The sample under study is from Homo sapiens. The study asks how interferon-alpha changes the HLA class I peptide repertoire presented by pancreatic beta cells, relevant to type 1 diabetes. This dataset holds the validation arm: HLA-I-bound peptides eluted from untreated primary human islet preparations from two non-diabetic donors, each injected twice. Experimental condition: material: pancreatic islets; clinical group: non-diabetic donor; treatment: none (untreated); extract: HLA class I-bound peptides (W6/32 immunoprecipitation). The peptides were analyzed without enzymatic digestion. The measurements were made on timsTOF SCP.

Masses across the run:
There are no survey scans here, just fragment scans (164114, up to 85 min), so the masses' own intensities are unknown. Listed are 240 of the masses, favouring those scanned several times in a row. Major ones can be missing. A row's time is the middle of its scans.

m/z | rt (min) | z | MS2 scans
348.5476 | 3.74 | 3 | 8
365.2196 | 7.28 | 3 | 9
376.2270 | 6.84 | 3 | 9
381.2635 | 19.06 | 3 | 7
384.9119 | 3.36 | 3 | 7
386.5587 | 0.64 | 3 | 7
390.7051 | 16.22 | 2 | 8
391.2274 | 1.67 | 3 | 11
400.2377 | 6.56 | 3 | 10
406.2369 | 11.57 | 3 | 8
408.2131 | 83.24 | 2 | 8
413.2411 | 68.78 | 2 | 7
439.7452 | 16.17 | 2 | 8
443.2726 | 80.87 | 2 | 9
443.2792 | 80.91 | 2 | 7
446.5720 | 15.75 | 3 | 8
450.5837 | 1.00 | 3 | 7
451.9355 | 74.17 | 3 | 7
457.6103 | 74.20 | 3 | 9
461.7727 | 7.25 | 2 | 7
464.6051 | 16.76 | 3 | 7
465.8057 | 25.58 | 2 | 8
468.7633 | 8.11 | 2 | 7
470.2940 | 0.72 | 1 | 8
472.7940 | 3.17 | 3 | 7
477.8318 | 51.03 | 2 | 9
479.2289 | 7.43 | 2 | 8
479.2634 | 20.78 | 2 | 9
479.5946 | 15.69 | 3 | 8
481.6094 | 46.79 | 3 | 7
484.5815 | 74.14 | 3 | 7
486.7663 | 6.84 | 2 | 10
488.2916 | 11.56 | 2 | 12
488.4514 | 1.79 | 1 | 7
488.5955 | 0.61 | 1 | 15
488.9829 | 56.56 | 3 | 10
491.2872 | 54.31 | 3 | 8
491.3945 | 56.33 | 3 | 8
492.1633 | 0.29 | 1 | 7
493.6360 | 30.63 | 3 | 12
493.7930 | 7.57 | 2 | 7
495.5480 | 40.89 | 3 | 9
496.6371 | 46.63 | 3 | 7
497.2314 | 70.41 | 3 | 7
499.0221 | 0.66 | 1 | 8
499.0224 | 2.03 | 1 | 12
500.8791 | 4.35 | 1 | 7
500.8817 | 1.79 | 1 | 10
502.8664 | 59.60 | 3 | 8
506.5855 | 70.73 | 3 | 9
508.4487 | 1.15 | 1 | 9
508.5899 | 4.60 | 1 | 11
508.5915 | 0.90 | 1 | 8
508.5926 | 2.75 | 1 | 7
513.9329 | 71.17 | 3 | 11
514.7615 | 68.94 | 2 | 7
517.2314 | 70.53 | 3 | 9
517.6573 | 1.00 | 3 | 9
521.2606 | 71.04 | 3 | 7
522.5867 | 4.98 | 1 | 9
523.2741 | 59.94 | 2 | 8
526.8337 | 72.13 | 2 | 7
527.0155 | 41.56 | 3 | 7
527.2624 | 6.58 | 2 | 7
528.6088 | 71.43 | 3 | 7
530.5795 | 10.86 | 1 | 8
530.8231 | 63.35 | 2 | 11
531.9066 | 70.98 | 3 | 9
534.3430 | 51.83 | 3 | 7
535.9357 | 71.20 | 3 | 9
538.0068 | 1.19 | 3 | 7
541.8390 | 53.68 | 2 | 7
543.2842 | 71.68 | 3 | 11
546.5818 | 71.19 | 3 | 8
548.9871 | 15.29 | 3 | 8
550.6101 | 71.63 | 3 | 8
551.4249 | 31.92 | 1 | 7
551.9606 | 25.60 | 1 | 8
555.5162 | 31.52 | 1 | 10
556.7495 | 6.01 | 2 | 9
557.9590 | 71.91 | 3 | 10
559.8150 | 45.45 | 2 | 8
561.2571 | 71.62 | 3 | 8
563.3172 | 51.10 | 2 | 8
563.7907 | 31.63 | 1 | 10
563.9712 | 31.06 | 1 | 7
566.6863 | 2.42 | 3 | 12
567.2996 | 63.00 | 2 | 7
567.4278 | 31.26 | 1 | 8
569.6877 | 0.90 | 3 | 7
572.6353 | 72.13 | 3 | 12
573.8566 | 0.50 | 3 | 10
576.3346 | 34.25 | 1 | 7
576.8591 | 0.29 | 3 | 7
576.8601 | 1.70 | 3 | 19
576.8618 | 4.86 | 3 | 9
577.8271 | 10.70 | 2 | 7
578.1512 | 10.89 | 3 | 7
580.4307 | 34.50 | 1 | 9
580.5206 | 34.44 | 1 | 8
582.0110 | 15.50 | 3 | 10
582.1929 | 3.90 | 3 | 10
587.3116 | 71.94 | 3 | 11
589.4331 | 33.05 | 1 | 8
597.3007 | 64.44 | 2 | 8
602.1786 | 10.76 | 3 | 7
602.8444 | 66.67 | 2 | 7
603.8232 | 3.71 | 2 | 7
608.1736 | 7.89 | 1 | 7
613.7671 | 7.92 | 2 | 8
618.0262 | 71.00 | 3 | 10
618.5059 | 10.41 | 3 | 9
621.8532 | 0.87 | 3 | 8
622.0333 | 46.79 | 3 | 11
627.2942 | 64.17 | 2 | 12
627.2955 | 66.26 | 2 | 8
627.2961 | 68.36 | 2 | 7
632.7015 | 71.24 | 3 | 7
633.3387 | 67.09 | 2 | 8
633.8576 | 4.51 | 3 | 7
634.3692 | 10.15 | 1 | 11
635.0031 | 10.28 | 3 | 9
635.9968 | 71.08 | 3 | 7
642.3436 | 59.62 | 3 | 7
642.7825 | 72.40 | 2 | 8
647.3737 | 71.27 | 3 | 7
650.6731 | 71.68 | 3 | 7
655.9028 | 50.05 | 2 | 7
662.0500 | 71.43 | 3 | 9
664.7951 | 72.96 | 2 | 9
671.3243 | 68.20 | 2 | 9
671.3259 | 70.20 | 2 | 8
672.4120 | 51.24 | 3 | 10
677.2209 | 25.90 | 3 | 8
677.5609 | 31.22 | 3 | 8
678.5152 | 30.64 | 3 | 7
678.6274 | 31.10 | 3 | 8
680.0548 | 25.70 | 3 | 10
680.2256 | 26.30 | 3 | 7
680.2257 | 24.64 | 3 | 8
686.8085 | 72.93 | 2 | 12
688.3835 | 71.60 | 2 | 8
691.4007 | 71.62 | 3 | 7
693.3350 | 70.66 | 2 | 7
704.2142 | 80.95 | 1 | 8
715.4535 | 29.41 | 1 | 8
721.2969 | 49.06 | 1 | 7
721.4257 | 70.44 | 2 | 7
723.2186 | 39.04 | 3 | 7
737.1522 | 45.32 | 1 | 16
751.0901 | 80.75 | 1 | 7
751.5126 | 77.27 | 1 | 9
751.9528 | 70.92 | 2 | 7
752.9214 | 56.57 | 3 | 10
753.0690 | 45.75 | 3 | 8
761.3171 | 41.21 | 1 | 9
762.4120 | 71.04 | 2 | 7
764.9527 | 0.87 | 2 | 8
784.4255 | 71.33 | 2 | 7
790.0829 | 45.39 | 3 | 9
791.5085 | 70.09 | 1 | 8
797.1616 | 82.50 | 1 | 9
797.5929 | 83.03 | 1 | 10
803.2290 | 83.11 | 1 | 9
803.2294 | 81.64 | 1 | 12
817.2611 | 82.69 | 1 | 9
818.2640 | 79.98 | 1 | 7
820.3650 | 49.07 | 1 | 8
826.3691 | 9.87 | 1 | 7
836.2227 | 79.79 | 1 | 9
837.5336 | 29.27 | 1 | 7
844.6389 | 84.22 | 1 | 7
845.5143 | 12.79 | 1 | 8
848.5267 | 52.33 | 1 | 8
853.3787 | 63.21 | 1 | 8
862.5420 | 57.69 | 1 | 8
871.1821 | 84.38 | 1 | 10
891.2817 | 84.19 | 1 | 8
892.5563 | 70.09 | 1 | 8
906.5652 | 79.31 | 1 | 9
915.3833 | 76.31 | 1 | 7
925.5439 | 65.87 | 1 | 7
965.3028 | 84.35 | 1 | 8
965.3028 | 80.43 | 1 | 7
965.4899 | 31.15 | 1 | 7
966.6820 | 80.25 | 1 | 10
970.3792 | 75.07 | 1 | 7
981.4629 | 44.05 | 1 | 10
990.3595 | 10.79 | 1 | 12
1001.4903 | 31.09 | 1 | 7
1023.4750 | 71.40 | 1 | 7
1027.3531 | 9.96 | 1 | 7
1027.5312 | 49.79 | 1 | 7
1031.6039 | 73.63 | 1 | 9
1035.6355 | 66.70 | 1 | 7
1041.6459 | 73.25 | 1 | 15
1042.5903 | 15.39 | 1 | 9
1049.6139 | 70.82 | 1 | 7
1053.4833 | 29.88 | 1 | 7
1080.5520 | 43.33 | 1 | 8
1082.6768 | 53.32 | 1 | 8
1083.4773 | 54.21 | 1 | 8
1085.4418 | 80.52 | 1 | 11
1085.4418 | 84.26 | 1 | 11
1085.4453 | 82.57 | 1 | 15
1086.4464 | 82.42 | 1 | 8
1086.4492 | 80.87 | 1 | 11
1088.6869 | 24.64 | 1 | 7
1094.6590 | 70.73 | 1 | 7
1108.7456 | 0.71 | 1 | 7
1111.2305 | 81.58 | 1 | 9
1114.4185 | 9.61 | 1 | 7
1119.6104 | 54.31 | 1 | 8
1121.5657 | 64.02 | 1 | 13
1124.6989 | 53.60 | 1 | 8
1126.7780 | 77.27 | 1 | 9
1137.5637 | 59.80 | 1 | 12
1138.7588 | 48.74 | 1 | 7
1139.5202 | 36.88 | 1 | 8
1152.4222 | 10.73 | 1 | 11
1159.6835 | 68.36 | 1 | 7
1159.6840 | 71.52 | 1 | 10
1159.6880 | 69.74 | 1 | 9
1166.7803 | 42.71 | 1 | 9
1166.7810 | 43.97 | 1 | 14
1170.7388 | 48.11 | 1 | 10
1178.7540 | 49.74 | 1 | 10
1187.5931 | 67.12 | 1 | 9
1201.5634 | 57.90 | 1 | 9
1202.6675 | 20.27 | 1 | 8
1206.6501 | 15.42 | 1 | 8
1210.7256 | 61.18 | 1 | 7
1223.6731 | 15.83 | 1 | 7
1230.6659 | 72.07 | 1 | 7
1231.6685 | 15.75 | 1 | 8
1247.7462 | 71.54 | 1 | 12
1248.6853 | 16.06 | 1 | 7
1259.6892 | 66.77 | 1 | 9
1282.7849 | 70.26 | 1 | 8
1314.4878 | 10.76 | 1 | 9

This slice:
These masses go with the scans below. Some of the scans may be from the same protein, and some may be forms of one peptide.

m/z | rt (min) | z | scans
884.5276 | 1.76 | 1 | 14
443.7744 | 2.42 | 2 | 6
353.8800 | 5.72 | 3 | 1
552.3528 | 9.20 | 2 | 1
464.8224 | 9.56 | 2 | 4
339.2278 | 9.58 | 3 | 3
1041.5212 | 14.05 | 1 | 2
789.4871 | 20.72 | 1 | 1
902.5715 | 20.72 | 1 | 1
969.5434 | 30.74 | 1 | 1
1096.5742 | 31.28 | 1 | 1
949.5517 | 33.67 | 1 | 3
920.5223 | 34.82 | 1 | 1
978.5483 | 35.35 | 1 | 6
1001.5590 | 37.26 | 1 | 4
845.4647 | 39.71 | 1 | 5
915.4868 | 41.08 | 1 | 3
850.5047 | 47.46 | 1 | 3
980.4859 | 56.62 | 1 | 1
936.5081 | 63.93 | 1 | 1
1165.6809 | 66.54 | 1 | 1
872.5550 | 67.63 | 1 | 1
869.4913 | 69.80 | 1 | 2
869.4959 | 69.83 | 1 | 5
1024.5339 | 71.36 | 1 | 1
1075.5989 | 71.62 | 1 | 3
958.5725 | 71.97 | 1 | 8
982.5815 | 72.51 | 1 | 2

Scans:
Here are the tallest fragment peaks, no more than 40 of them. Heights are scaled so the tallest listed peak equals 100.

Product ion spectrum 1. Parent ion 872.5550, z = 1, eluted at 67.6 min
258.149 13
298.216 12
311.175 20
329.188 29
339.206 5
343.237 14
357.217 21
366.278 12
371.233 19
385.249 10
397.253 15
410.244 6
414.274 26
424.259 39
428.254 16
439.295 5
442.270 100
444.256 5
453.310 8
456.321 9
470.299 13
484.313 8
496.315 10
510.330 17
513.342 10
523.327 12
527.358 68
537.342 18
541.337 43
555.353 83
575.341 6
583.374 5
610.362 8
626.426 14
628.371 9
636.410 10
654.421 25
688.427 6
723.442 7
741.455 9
Marked peaks: y6 = 575.341 | y7 = 688.427 | b3 = 298.216 | b4 = 385.249 | b5 = 442.270 | b6 = 555.353 | b7 = 654.421 | b8 = 741.455 | y5-H2O = 470.299 | b5-H2O = 424.259 | b6-H2O = 537.342 | b7-H2O = 636.410 | b8-H2O = 723.442 | a5 = 414.274 | a6 = 527.358 | a7 = 626.426 | internal LSG = 258.149 | internal SGIV = 357.217 | internal LLSG = 371.233
Best match: ALLSGIVSI
How sure: 0.99
Competing matches: none

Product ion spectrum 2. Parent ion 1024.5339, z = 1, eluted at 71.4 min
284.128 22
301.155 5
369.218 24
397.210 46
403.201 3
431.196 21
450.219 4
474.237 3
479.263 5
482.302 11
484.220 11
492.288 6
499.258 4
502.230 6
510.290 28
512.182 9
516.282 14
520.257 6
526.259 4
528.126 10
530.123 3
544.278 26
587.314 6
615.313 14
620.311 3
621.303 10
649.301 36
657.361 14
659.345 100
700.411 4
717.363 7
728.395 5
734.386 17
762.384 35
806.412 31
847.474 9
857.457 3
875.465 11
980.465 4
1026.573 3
Marked peaks: y6 = 659.345 | y7 = 806.412 | b5 = 520.257 | b6 = 649.301 | b7 = 762.384 | b8 = 875.465 | y5-H2O = 544.278 | b8-H2O = 857.457 | a6 = 621.303 | a7 = 734.386 | a8 = 847.474 | internal PGE = 284.128 | internal PGEI = 397.210 | internal FPGE = 431.196 | internal PGEIL = 510.290
Best match: FAFPGEILM
How sure: 0.99
Competing matches: none

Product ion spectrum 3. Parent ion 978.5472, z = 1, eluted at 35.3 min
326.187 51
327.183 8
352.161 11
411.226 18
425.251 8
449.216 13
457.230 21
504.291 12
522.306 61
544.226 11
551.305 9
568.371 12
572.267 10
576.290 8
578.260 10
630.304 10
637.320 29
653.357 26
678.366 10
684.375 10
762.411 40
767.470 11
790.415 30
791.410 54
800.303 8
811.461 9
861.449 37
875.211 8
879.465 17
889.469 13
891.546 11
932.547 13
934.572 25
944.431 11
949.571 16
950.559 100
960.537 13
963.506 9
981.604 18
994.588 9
Marked peaks: y3 = 326.187 | y4 = 425.251 | y5 = 522.306 | y6 = 637.320 | y8 = 879.465 | b4 = 457.230 | b6 = 653.357 | b7 = 790.415 | b8 = 861.449 | a7 = 762.411 | precursor-H2O = 960.537 | internal DPVH = 449.216
Best match: VLEDPVHAV
How sure: 0.90
Competing matches: none

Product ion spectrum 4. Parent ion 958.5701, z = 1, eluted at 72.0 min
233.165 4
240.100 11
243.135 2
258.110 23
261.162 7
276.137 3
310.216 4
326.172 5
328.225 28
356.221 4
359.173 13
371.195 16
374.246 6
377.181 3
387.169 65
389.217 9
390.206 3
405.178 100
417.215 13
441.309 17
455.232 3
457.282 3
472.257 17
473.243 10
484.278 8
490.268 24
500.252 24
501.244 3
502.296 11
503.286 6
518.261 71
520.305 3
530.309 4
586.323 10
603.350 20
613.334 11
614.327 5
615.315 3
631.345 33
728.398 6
Marked peaks: y3 = 328.225 | y4 = 441.309 | b2 = 258.110 | b3 = 405.178 | b4 = 518.261 | b5 = 631.345 | b6 = 728.398 | y3-H2O = 310.216 | b4-H2O = 500.252 | b4-NH3 = 501.244 | b5-H2O = 613.334 | b5-NH3 = 614.327 | a3 = 377.181 | a4 = 490.268 | a5 = 603.350 | internal FL-CO = 233.165 | internal FL = 261.162 | internal QF = 276.137 | internal FLL = 374.246 | internal QFL = 389.217 | internal QFLL = 502.296
Best match: EQFLLPVI
How sure: 0.99
Competing matches: none

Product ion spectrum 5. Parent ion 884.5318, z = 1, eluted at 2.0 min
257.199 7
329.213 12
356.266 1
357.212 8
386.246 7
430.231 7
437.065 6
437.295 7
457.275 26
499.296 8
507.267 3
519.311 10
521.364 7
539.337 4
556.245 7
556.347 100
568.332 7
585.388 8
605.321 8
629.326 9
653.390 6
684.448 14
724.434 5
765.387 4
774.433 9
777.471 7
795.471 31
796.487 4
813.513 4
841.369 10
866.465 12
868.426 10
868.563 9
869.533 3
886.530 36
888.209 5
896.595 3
Marked peaks: y5 = 457.275 | y6 = 585.388 | y7 = 684.448 | y8 = 813.513 | b5 = 556.347 | b6 = 653.390 | b7 = 724.434 | b8 = 795.471 | y6-NH3 = 568.332 | y8-NH3 = 796.487 | b5-NH3 = 539.337 | b8-H2O = 777.471 | internal KK = 257.199 | internal VKK = 356.266 | internal EVK = 357.212
Best match: AEVKKPAAA
How sure: 0.99
Competing matches: none

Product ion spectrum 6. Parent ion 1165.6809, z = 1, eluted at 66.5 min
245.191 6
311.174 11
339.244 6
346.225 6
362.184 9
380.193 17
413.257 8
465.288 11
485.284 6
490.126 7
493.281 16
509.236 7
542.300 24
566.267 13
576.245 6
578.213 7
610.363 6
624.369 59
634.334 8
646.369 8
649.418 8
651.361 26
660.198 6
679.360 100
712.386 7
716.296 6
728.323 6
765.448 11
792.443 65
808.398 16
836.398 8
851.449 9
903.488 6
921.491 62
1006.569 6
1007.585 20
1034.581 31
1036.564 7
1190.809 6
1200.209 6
Marked peaks: y2 = 245.191 | y5 = 624.369 | b3 = 413.257 | b4 = 542.300 | b5 = 679.360 | b6 = 792.443 | b7 = 921.491 | b8 = 1034.581 | b7-H2O = 903.488 | a5 = 651.361 | a8 = 1006.569 | internal EHL-H2O = 362.184 | internal EHL = 380.193 | internal HLEI = 493.281 | internal EHLE = 509.236 | internal LWEH = 566.267
Best match: ILWEHLEIL
How sure: 0.99
Competing matches: none

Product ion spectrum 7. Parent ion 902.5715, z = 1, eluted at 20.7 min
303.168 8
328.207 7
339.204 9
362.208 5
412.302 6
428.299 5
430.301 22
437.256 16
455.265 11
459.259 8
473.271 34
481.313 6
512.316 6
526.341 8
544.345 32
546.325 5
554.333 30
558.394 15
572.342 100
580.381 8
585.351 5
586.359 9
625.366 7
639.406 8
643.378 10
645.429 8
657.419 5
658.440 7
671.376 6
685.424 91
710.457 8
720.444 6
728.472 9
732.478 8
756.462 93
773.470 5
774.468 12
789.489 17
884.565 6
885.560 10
Marked peaks: y4 = 430.301 | y5 = 558.394 | y6 = 645.429 | y8 = 789.489 | b5 = 473.271 | b6 = 572.342 | b7 = 685.424 | b8 = 756.462 | b5-H2O = 455.265 | b6-H2O = 554.333 | a6 = 544.345 | a8 = 728.472 | precursor-H2O = 884.565 | internal SSK = 303.168
Best match: LGSSKVLAK
How sure: 0.99
Competing matches: none

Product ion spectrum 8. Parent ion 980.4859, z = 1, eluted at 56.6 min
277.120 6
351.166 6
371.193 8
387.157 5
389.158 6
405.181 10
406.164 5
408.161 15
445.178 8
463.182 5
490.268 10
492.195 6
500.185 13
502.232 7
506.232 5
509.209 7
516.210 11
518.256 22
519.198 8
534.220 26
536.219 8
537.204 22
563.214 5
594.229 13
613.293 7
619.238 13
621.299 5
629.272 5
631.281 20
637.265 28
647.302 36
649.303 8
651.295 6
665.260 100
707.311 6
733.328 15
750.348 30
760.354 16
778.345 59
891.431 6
Marked peaks: b3 = 408.161 | b4 = 537.204 | b5 = 594.229 | b6 = 665.260 | b7 = 778.345 | b8 = 891.431 | b4-H2O = 519.198 | a4 = 509.209 | a6 = 637.265 | a7 = 750.348 | internal EGAI = 371.193 | internal FEGA = 405.181 | internal EFE = 406.164 | internal EFEG = 463.182
Best match: MEFEGAIIA
How sure: 0.99
Competing matches: none

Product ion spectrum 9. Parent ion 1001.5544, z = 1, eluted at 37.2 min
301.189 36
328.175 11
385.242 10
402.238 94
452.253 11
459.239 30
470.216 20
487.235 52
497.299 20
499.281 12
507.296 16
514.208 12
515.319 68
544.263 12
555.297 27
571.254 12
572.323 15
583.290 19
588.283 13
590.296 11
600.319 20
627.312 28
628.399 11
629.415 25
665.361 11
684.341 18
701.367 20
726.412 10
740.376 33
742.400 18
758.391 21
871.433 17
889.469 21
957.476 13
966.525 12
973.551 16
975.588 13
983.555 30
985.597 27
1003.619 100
Marked peaks: y3 = 301.189 | y4 = 402.238 | y5 = 515.319 | y6 = 628.399 | b5 = 487.235 | b6 = 600.319 | b7 = 701.367 | b8 = 758.391 | b5-NH3 = 470.216 | b6-NH3 = 583.290 | b7-NH3 = 684.341 | b8-H2O = 740.376 | a5 = 459.239 | a6 = 572.323 | precursor-H2O = 983.555 | internal LLTG = 385.242
Best match: GMANLLTGPK
How sure: 0.99
Competing matches: none

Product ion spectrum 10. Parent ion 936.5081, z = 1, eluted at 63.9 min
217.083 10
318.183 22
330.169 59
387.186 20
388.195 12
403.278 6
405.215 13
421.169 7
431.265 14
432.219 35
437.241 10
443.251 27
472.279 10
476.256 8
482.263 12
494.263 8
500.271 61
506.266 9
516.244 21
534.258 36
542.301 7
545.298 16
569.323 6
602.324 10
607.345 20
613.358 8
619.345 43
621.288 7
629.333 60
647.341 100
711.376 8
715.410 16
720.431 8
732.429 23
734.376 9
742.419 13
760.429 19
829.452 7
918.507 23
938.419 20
Marked peaks: y4 = 437.241 | y5 = 494.263 | y6 = 607.345 | y7 = 720.431 | b2 = 217.083 | b3 = 330.169 | b4 = 443.251 | b5 = 500.271 | b6 = 647.341 | b7 = 760.429 | y5-H2O = 476.256 | b5-H2O = 482.263 | b6-H2O = 629.333 | b7-H2O = 742.419 | b8-H2O = 829.452 | a5 = 472.279 | a6 = 619.345 | a7 = 732.429 | internal IGF = 318.183 | internal GFLS = 405.215 | internal IIGF = 431.265
Best match: SEIIGFLSA
How sure: 0.99
Competing matches: none

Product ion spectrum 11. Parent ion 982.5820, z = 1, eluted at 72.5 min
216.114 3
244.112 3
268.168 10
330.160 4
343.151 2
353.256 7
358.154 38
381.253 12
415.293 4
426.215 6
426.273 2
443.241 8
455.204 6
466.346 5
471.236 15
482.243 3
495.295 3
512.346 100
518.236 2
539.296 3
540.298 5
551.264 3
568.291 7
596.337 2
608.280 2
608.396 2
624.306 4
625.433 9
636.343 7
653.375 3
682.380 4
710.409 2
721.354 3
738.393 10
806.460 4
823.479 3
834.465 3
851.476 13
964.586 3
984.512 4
Marked peaks: y4 = 415.293 | y5 = 512.346 | y6 = 625.433 | b2 = 244.112 | b3 = 358.154 | b4 = 471.236 | b5 = 568.291 | b7 = 738.393 | b8 = 851.476 | b5-NH3 = 551.264 | b7-NH3 = 721.354 | b8-NH3 = 834.465 | a2 = 216.114 | a3 = 330.160 | a4 = 443.241 | a5 = 540.298 | a7 = 710.409 | a8 = 823.479 | precursor-H2O = 964.586 | internal PIG = 268.168 | internal IPIG = 381.253
Best match: GWNIPIGLL
How sure: 0.99
Competing matches: none

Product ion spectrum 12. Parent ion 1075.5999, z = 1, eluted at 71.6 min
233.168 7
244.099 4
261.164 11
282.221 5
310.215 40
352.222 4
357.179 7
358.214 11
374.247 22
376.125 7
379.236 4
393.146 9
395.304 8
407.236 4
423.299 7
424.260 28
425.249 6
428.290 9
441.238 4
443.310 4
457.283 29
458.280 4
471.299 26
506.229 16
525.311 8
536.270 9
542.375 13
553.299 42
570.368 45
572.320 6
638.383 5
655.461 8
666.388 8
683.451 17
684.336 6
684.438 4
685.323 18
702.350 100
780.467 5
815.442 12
Marked peaks: y3 = 393.146 | y4 = 506.229 | y6 = 702.350 | y7 = 815.442 | b2 = 261.164 | b3 = 374.247 | b4 = 471.299 | b5 = 570.368 | b6 = 683.451 | y6-H2O = 684.336 | y6-NH3 = 685.323 | b7-NH3 = 780.467 | a2 = 233.168 | a4 = 443.310 | a5 = 542.375 | a6 = 655.461 | internal NE = 244.099 | internal LPV = 310.215 | internal INE = 357.179 | internal LLPV = 423.299 | internal PVIN = 424.260 | internal PVINE = 553.299
Best match: FLLPVINEM
How sure: 0.99
Competing matches: none

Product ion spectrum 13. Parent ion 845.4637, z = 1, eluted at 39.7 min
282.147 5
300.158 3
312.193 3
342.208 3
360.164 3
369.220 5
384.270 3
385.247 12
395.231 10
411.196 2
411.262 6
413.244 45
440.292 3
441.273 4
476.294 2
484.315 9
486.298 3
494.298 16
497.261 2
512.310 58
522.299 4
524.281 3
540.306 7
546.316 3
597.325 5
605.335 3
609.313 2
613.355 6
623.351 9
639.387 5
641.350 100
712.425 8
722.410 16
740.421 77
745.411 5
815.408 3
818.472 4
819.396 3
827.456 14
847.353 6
Marked peaks: y5 = 546.316 | b3 = 300.158 | b4 = 413.244 | b5 = 512.310 | b6 = 641.350 | b7 = 740.421 | b4-H2O = 395.231 | b5-H2O = 494.298 | b6-H2O = 623.351 | b7-H2O = 722.410 | a4 = 385.247 | a5 = 484.315 | a6 = 613.355 | a7 = 712.425 | precursor-H2O = 827.456 | internal PTL = 312.193 | internal LVE = 342.208 | internal PTLV = 411.262 | internal LVEV = 441.273 | internal PTLVE = 540.306
Best match: TPTLVEVS
How sure: 0.99
Competing matches: none

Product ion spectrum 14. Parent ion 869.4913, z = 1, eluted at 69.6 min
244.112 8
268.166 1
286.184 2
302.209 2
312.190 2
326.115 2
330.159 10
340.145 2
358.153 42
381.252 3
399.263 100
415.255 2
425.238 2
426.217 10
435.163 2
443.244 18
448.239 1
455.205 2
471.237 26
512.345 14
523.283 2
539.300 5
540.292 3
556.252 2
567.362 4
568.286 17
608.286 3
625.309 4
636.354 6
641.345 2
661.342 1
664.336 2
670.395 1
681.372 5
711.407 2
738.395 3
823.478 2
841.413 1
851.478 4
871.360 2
Compared with scan 11, this peptide measures about 113.09 Da lighter. Shared peaks include scan 11's b2, b3, b4, b5 and b7. Moved by the same mass: scan 11's y4 to 302.209 (y3 here), y5 to 399.263 (y4 here), y6 to 512.345 (y5 here).
Marked peaks: y3 = 302.209 | y4 = 399.263 | y5 = 512.345 | b2 = 244.112 | b3 = 358.153 | b4 = 471.237 | b5 = 568.286 | b6 = 681.372 | b7 = 738.395 | y4-H2O = 381.252 | b6-NH3 = 664.336 | a3 = 330.159 | a4 = 443.244 | a5 = 540.292 | precursor-H2O = 851.478 | internal PIG = 268.166
Best match: GWNIPIGL
How sure: 0.99
Competing matches: none

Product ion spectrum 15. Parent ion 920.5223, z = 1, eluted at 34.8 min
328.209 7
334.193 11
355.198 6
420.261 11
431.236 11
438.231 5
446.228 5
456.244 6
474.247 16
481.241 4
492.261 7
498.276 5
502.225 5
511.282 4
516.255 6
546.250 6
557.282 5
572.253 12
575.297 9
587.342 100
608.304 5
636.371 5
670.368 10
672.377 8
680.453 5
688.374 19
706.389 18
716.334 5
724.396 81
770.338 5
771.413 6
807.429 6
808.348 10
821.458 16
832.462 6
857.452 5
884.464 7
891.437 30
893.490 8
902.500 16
Marked peaks: y6 = 587.342 | y7 = 724.396 | y8 = 821.458 | b3 = 334.193 | b4 = 431.236 | b6 = 575.297 | b7 = 688.374 | y7-H2O = 706.389 | b6-H2O = 557.282 | b7-H2O = 670.368 | b8-H2O = 771.413 | precursor-H2O = 902.500 | internal PGSI = 355.198 | internal PGSIT = 456.244
Best match: VPHPGSITI
How sure: 0.95
Competing matches: none

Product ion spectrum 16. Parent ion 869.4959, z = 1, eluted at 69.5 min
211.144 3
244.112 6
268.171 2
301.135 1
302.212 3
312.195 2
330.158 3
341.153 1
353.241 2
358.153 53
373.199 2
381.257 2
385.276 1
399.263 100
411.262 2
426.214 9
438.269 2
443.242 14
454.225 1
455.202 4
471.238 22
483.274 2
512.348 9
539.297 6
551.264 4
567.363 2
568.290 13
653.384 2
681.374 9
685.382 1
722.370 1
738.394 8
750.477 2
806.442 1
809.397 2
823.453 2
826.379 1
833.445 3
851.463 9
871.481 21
Same precursor as scan 14 and at about the same time. Shared peaks include scan 14's b3, b4, b5, b6, b7, y3, y4 and y5.
Marked peaks: y3 = 302.212 | y4 = 399.263 | y5 = 512.348 | b2 = 244.112 | b3 = 358.153 | b4 = 471.238 | b5 = 568.290 | b6 = 681.374 | b7 = 738.394 | y4-H2O = 381.257 | b5-NH3 = 551.264 | a3 = 330.158 | a4 = 443.242 | a6 = 653.384 | internal IP = 211.144 | internal PIG = 268.171 | internal WN = 301.135 | internal NIPI = 438.269
Best match: GWNIPIGL
How sure: 0.99
Competing matches: none

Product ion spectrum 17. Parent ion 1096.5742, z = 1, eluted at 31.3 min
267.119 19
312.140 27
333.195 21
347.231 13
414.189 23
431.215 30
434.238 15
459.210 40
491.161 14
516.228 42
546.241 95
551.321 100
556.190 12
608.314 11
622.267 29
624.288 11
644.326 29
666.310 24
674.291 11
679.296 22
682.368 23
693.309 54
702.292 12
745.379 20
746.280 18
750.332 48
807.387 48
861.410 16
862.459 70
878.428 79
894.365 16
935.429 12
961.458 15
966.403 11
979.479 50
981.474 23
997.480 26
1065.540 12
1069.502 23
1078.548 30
Marked peaks: y3 = 347.231 | y5 = 551.321 | b3 = 431.215 | b4 = 546.241 | b5 = 693.309 | b6 = 750.332 | b7 = 878.428 | b8 = 979.479 | b8-H2O = 961.458 | precursor-H2O = 1078.548 | internal FGK = 333.195 | internal FGKT = 434.238
Best match: WMIDFGKTV
How sure: 0.90
Competing matches: none

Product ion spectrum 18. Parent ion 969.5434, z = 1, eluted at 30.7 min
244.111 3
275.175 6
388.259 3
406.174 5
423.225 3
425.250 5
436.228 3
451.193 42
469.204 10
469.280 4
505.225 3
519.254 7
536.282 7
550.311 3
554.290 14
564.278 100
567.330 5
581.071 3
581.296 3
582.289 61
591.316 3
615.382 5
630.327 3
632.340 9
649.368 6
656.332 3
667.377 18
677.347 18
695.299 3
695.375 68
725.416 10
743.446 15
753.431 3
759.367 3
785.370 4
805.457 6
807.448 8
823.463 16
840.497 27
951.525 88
Marked peaks: y2 = 275.175 | y3 = 388.259 | y5 = 615.382 | y6 = 743.446 | y7 = 840.497 | b4 = 469.204 | b5 = 582.289 | b6 = 695.375 | b7 = 823.463 | b4-H2O = 451.193 | b5-H2O = 564.278 | b6-H2O = 677.347 | b7-H2O = 805.457 | a5 = 554.290 | a6 = 667.377 | precursor-H2O = 951.525 | internal QNLI = 469.280
Best match: EPQNLIKQ
How sure: 0.99
Competing matches: none

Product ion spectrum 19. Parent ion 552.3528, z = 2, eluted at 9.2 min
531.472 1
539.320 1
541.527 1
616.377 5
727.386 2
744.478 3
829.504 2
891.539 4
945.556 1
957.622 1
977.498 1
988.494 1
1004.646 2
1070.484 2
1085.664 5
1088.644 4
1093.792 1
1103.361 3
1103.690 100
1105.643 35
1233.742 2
Marked peaks: y6 = 616.377 | y7 = 744.478 | y8 = 891.539 | y9 = 1004.646 | b8 = 829.504 | b9 = 957.622 | precursor = 1103.690
Best match: VLFKGQGVKK
How sure: 0.65
Competing matches: VLFKKAKNGV (0.25)

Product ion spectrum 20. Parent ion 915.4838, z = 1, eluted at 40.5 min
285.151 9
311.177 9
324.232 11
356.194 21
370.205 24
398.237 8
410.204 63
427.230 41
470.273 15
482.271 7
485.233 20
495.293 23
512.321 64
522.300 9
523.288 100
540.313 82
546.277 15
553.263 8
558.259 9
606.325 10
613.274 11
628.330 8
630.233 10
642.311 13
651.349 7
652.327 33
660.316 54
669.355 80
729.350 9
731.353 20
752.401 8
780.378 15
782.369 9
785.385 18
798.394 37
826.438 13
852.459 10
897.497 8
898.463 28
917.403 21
Marked peaks: y5 = 546.277 | y6 = 660.316 | y7 = 731.353 | b4 = 370.205 | b5 = 427.230 | b6 = 540.313 | b7 = 669.355 | b8 = 798.394 | y6-H2O = 642.311 | y8-H2O = 826.438 | b5-NH3 = 410.204 | b6-H2O = 522.300 | b6-NH3 = 523.288 | b7-H2O = 651.349 | b7-NH3 = 652.327 | b8-H2O = 780.378 | a6 = 512.321 | internal NGI = 285.151 | internal LANG = 356.194
Best match: ALANGIEEV
How sure: 0.99
Competing matches: none

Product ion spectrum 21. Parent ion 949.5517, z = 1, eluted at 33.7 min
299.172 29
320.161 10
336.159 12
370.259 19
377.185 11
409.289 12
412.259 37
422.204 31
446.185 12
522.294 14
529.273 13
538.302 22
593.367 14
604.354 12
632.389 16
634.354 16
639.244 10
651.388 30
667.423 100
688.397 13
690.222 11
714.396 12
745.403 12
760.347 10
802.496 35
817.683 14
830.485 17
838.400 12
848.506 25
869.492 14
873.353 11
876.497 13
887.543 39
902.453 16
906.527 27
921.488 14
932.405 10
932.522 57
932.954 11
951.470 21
Marked peaks: y4 = 538.302 | y5 = 651.388 | b3 = 299.172 | b4 = 412.259 | b6 = 667.423 | b7 = 830.485 | y5-NH3 = 634.354 | a7 = 802.496 | precursor-NH3 = 932.522
Best match: NALLVRYT
How sure: 0.75
Competing matches: NALIVRYT (0.15)

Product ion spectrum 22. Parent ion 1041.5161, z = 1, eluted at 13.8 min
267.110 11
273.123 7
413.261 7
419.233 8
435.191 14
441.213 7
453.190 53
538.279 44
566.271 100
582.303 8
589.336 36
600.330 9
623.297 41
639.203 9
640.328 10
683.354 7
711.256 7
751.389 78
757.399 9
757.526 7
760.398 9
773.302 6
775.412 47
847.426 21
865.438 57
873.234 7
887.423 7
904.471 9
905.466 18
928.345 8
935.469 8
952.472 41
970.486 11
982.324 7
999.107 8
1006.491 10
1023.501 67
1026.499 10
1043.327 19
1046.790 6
Marked peaks: y4 = 419.233 | y6 = 589.336 | y7 = 775.412 | y8 = 904.471 | b2 = 267.110 | b3 = 453.190 | b4 = 566.271 | b5 = 623.297 | b6 = 751.389 | b7 = 865.438 | b8 = 952.472 | y3-H2O = 273.123 | y7-H2O = 757.399 | y8-NH3 = 887.423 | b7-H2O = 847.426 | a4 = 538.279 | precursor-H2O = 1023.501
Best match: HEWIGKNSA
How sure: 0.99
Competing matches: none

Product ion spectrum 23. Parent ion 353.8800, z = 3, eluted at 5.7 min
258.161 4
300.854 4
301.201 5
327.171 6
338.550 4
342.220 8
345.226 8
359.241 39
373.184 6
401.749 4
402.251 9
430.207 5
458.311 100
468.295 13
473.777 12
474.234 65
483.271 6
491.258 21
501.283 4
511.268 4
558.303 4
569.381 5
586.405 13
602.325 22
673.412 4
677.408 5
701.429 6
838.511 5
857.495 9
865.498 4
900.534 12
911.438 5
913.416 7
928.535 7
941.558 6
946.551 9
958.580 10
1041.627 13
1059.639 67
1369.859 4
Marked peaks: y3 = 359.241 | y4 = 458.311 | y5 = 586.405 | y6 = 701.429 | y7++ = 401.749 | y8 = 958.580 | b2 = 258.161 | b4 = 474.234 | b5 = 602.325 | b7 = 857.495 | b8 = 928.535 | y3-NH3 = 342.220 | y5-NH3 = 569.381 | y8-NH3 = 941.558 | a8 = 900.534 | precursor = 1059.639 | internal RTD = 373.184 | internal RTDK = 501.283
Best match: TRTDKVRAL
How sure: 0.99
Competing matches: none

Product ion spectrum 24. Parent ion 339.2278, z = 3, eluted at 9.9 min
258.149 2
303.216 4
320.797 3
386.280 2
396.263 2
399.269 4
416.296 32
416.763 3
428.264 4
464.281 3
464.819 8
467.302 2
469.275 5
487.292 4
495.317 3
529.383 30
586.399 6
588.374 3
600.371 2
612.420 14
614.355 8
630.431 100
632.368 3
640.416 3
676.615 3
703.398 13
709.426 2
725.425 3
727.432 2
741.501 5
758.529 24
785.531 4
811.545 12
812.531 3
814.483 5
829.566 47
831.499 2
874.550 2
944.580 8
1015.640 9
Marked peaks: y2 = 303.216 | y3 = 416.296 | y4 = 529.383 | y5 = 630.431 | y6 = 758.529 | y7 = 829.566 | y8++ = 464.819 | b3 = 258.149 | b5 = 487.292 | b6 = 600.371 | y3-NH3 = 399.269 | y5-H2O = 612.420 | y6-NH3 = 741.501 | y7-H2O = 811.545 | y7-NH3 = 812.531 | b5-H2O = 469.275
Best match: SVAKTILKR
How sure: 0.98
Competing matches: none

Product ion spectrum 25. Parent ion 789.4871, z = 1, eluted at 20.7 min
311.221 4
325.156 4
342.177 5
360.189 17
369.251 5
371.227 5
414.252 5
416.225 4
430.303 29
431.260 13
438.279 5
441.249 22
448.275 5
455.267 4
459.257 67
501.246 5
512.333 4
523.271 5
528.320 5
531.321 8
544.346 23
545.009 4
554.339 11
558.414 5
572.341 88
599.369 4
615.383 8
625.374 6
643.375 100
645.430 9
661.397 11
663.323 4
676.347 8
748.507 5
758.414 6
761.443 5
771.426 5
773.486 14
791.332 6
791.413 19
Relative to scan 7, the neutral mass is about 113.08 Da lighter. The peaks in common include that scan's y4 and y6. Shifted by that mass: that scan's b5 to 360.189 (b4 here), b6 to 459.257 (b5 here), b7 to 572.341 (b6 here), b8 to 643.375 (b7 here).
Marked peaks: y4 = 430.303 | y6 = 645.430 | b4 = 360.189 | b5 = 459.257 | b6 = 572.341 | b7 = 643.375 | b4-H2O = 342.177 | b5-H2O = 441.249 | b7-H2O = 625.374 | a5 = 431.260 | a6 = 544.346 | a7 = 615.383
Best match: GSSKVLAK
How sure: 0.99
Competing matches: none

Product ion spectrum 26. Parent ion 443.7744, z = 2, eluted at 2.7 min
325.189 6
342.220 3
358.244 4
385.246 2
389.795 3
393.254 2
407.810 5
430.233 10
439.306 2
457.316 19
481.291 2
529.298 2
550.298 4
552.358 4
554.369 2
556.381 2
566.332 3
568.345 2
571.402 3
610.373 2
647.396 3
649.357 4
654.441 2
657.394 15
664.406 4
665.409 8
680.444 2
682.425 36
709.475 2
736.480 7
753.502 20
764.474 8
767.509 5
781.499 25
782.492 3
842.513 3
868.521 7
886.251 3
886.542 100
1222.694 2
Marked peaks: y4 = 430.233 | y5 = 529.298 | y6 = 657.394 | y7++ = 393.254 | b3 = 358.244 | b4 = 457.316 | b5 = 554.369 | b6 = 682.425 | b7 = 781.499 | b4-H2O = 439.306 | b6-H2O = 664.406 | b6-NH3 = 665.409 | b7-NH3 = 764.474 | a6 = 654.441 | a7 = 753.502 | precursor = 886.542 | internal VPQ = 325.189 | b7 13C = 782.492
Best match: TKKVPQVS
How sure: 0.99
Competing matches: none

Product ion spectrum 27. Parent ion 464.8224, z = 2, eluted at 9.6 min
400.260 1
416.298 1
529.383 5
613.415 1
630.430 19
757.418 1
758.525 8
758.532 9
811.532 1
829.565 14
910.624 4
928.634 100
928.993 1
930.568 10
Compared with scan 24, this peptide measures about 87.03 Da lighter. Shared peaks include that scan's y3, y4, y5, y6 and y7. Moved by the same mass: scan 24's b5 to 400.260 (b4 here).
Marked peaks: y3 = 416.298 | y4 = 529.383 | y5 = 630.430 | y6 = 758.525 | y7 = 829.565 | b4 = 400.260 | precursor = 928.634
Best match: VAKTILKR
How sure: 0.98
Competing matches: none

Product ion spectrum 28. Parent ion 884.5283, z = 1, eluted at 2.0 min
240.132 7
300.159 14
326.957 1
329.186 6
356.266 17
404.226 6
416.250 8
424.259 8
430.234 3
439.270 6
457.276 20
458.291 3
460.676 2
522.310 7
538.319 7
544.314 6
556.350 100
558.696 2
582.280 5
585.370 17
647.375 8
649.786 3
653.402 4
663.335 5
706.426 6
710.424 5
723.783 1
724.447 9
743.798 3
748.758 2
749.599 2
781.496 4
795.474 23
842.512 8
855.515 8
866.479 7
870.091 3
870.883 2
Same precursor as scan 5 and at about the same time. Shared peaks include scan 5's b5, b6, b7, b8 and y5.
Marked peaks: y4 = 329.186 | y5 = 457.276 | y6 = 585.370 | b3 = 300.159 | b5 = 556.350 | b6 = 653.402 | b7 = 724.447 | b8 = 795.474 | b7-H2O = 706.426 | internal PAA = 240.132 | internal VKK = 356.266
Best match: AEVKKPAAA
How sure: 0.99
Competing matches: none

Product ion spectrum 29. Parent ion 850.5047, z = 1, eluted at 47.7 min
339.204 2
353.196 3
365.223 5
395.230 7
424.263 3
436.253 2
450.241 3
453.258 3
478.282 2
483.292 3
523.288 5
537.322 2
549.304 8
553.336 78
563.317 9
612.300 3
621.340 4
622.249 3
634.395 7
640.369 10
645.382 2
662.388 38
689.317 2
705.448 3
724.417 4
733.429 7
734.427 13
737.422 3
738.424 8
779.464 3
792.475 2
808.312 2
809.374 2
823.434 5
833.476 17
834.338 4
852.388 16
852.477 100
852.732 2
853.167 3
Marked peaks: y6 = 553.336 | y7 = 640.369 | y8 = 737.422 | b4 = 395.230 | b6 = 563.317 | b7 = 662.388 | b8 = 733.429 | a7 = 634.395 | precursor-NH3 = 833.476 | internal PAVA = 339.204 | internal PPAV = 365.223 | internal PPAVA = 436.253 | internal PSPPA = 450.241 | internal PSPPAV = 549.304
Best match: LPSPPAVAV
How sure: 0.90
Competing matches: LPSPQVLP (0.05)

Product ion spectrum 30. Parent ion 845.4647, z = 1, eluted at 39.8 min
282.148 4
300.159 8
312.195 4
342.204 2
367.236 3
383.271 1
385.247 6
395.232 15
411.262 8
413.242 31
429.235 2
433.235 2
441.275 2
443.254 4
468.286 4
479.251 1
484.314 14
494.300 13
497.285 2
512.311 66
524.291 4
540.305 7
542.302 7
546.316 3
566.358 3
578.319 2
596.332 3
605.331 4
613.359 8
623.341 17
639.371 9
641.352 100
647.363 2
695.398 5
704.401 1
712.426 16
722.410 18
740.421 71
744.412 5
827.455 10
Same precursor as scan 13 and at about the same time. The peaks in common include scan 13's b3, b4, b5, b6, b7 and y5.
Marked peaks: y4 = 433.235 | y5 = 546.316 | y6 = 647.363 | y7 = 744.412 | b3 = 300.159 | b4 = 413.242 | b5 = 512.311 | b6 = 641.352 | b7 = 740.421 | b4-H2O = 395.232 | b5-H2O = 494.300 | b6-H2O = 623.341 | b7-H2O = 722.410 | a4 = 385.247 | a5 = 484.314 | a6 = 613.359 | a7 = 712.426 | precursor-H2O = 827.455 | internal PTL = 312.195 | internal LVE = 342.204 | internal PTLV = 411.262 | internal LVEV = 441.275 | internal TLVE = 443.254 | internal PTLVE = 540.305 | internal PTLVEV = 639.371
Best match: TPTLVEVS
How sure: 0.99
Competing matches: none

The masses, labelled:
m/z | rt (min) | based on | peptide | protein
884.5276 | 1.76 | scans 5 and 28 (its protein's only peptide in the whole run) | AEVKKPAAA | SERPINH1 (rests on one peptide)
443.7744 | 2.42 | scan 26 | TKKVPQVS | ALB
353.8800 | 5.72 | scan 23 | TRTDKVRAL | SEC61A1 (or a close relative)
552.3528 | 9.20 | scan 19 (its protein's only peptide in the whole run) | VLFKGQGVKK (uncertain) | SEL1L3, if the peptide is right (rests on one peptide)
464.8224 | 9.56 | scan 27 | VAKTILKR | MOB1A (or a close relative)
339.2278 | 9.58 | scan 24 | SVAKTILKR | MOB1A (or a close relative)
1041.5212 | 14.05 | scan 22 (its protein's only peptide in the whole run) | HEWIGKNSA | MID1 (rests on one peptide)
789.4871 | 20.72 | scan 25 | GSSKVLAK | AGPAT3
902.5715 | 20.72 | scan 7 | LGSSKVLAK | AGPAT3
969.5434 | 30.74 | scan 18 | EPQNLIKQ | ALB
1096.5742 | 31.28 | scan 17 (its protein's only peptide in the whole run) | WMIDFGKTV | ITPKC (rests on one peptide)
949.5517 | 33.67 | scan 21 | NALLVRYT (I or L uncertain) | ALB
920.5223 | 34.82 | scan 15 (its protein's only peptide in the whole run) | VPHPGSITI | UNK (rests on one peptide)
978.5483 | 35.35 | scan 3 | VLEDPVHAV | SEC61A1
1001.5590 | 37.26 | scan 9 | GMANLLTGPK | VAT1
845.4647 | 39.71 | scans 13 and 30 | TPTLVEVS | ALB
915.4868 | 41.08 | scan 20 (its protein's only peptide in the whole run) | ALANGIEEV | APOL3 (rests on one peptide)
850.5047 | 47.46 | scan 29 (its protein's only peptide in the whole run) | LPSPPAVAV | C15orf39 (rests on one peptide)
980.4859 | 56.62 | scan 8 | MEFEGAIIA | SEC61A1
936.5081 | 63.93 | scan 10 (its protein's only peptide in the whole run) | SEIIGFLSA | GLMN (rests on one peptide)
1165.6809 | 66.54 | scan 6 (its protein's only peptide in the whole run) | ILWEHLEIL | ETS1 (rests on one peptide)
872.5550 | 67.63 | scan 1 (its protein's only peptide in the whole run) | ALLSGIVSI | MTX1 (rests on one peptide)
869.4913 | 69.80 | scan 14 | GWNIPIGL | TF
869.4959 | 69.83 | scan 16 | GWNIPIGL | TF
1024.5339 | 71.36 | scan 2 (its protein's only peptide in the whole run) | FAFPGEILM | SLC1A1 (rests on one peptide)
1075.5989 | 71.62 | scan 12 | FLLPVINEM | MRFAP1L1 (or a close relative)
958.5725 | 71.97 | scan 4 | EQFLLPVI | MRFAP1L1 (or a close relative)
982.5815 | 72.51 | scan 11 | GWNIPIGLL | TF

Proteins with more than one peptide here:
- Scans 3, 8 and 23: 3 peptides of Protein transport protein Sec61 subunit alpha isoform 1 (SEC61A1, P61619). These scans cover residues 207-215, 222-230 and 354-362 of its 476 residues. 1 of the peptides could also come from a close relative.
- Scans 4 and 12: 2 peptides of MORF4 family-associated protein 1-like 1 (MRFAP1L1, Q96HT8). These scans cover residues 25-35 of its 127 residues. Each could also come from a close relative.
- Scans 7 and 25: 2 peptides of 1-acyl-sn-glycerol-3-phosphate acyltransferase gamma (AGPAT3, Q9NRZ7). These scans cover residues 115-123 of its 376 residues.
- Scans 11, 14 and 16: 2 peptides of Serotransferrin (TF, P02787). These scans cover residues 146-154 of its 698 residues.
- Scans 13, 18, 21, 26 and 30: 4 peptides of Albumin (ALB, P02768). These scans cover residues 407-414 and 429-451 of its 609 residues.
- Scans 24 and 27: 2 peptides of MOB kinase activator 1A (MOB1A, Q9H8S9). These scans cover residues 146-154 of its 216 residues. Each could also come from a close relative.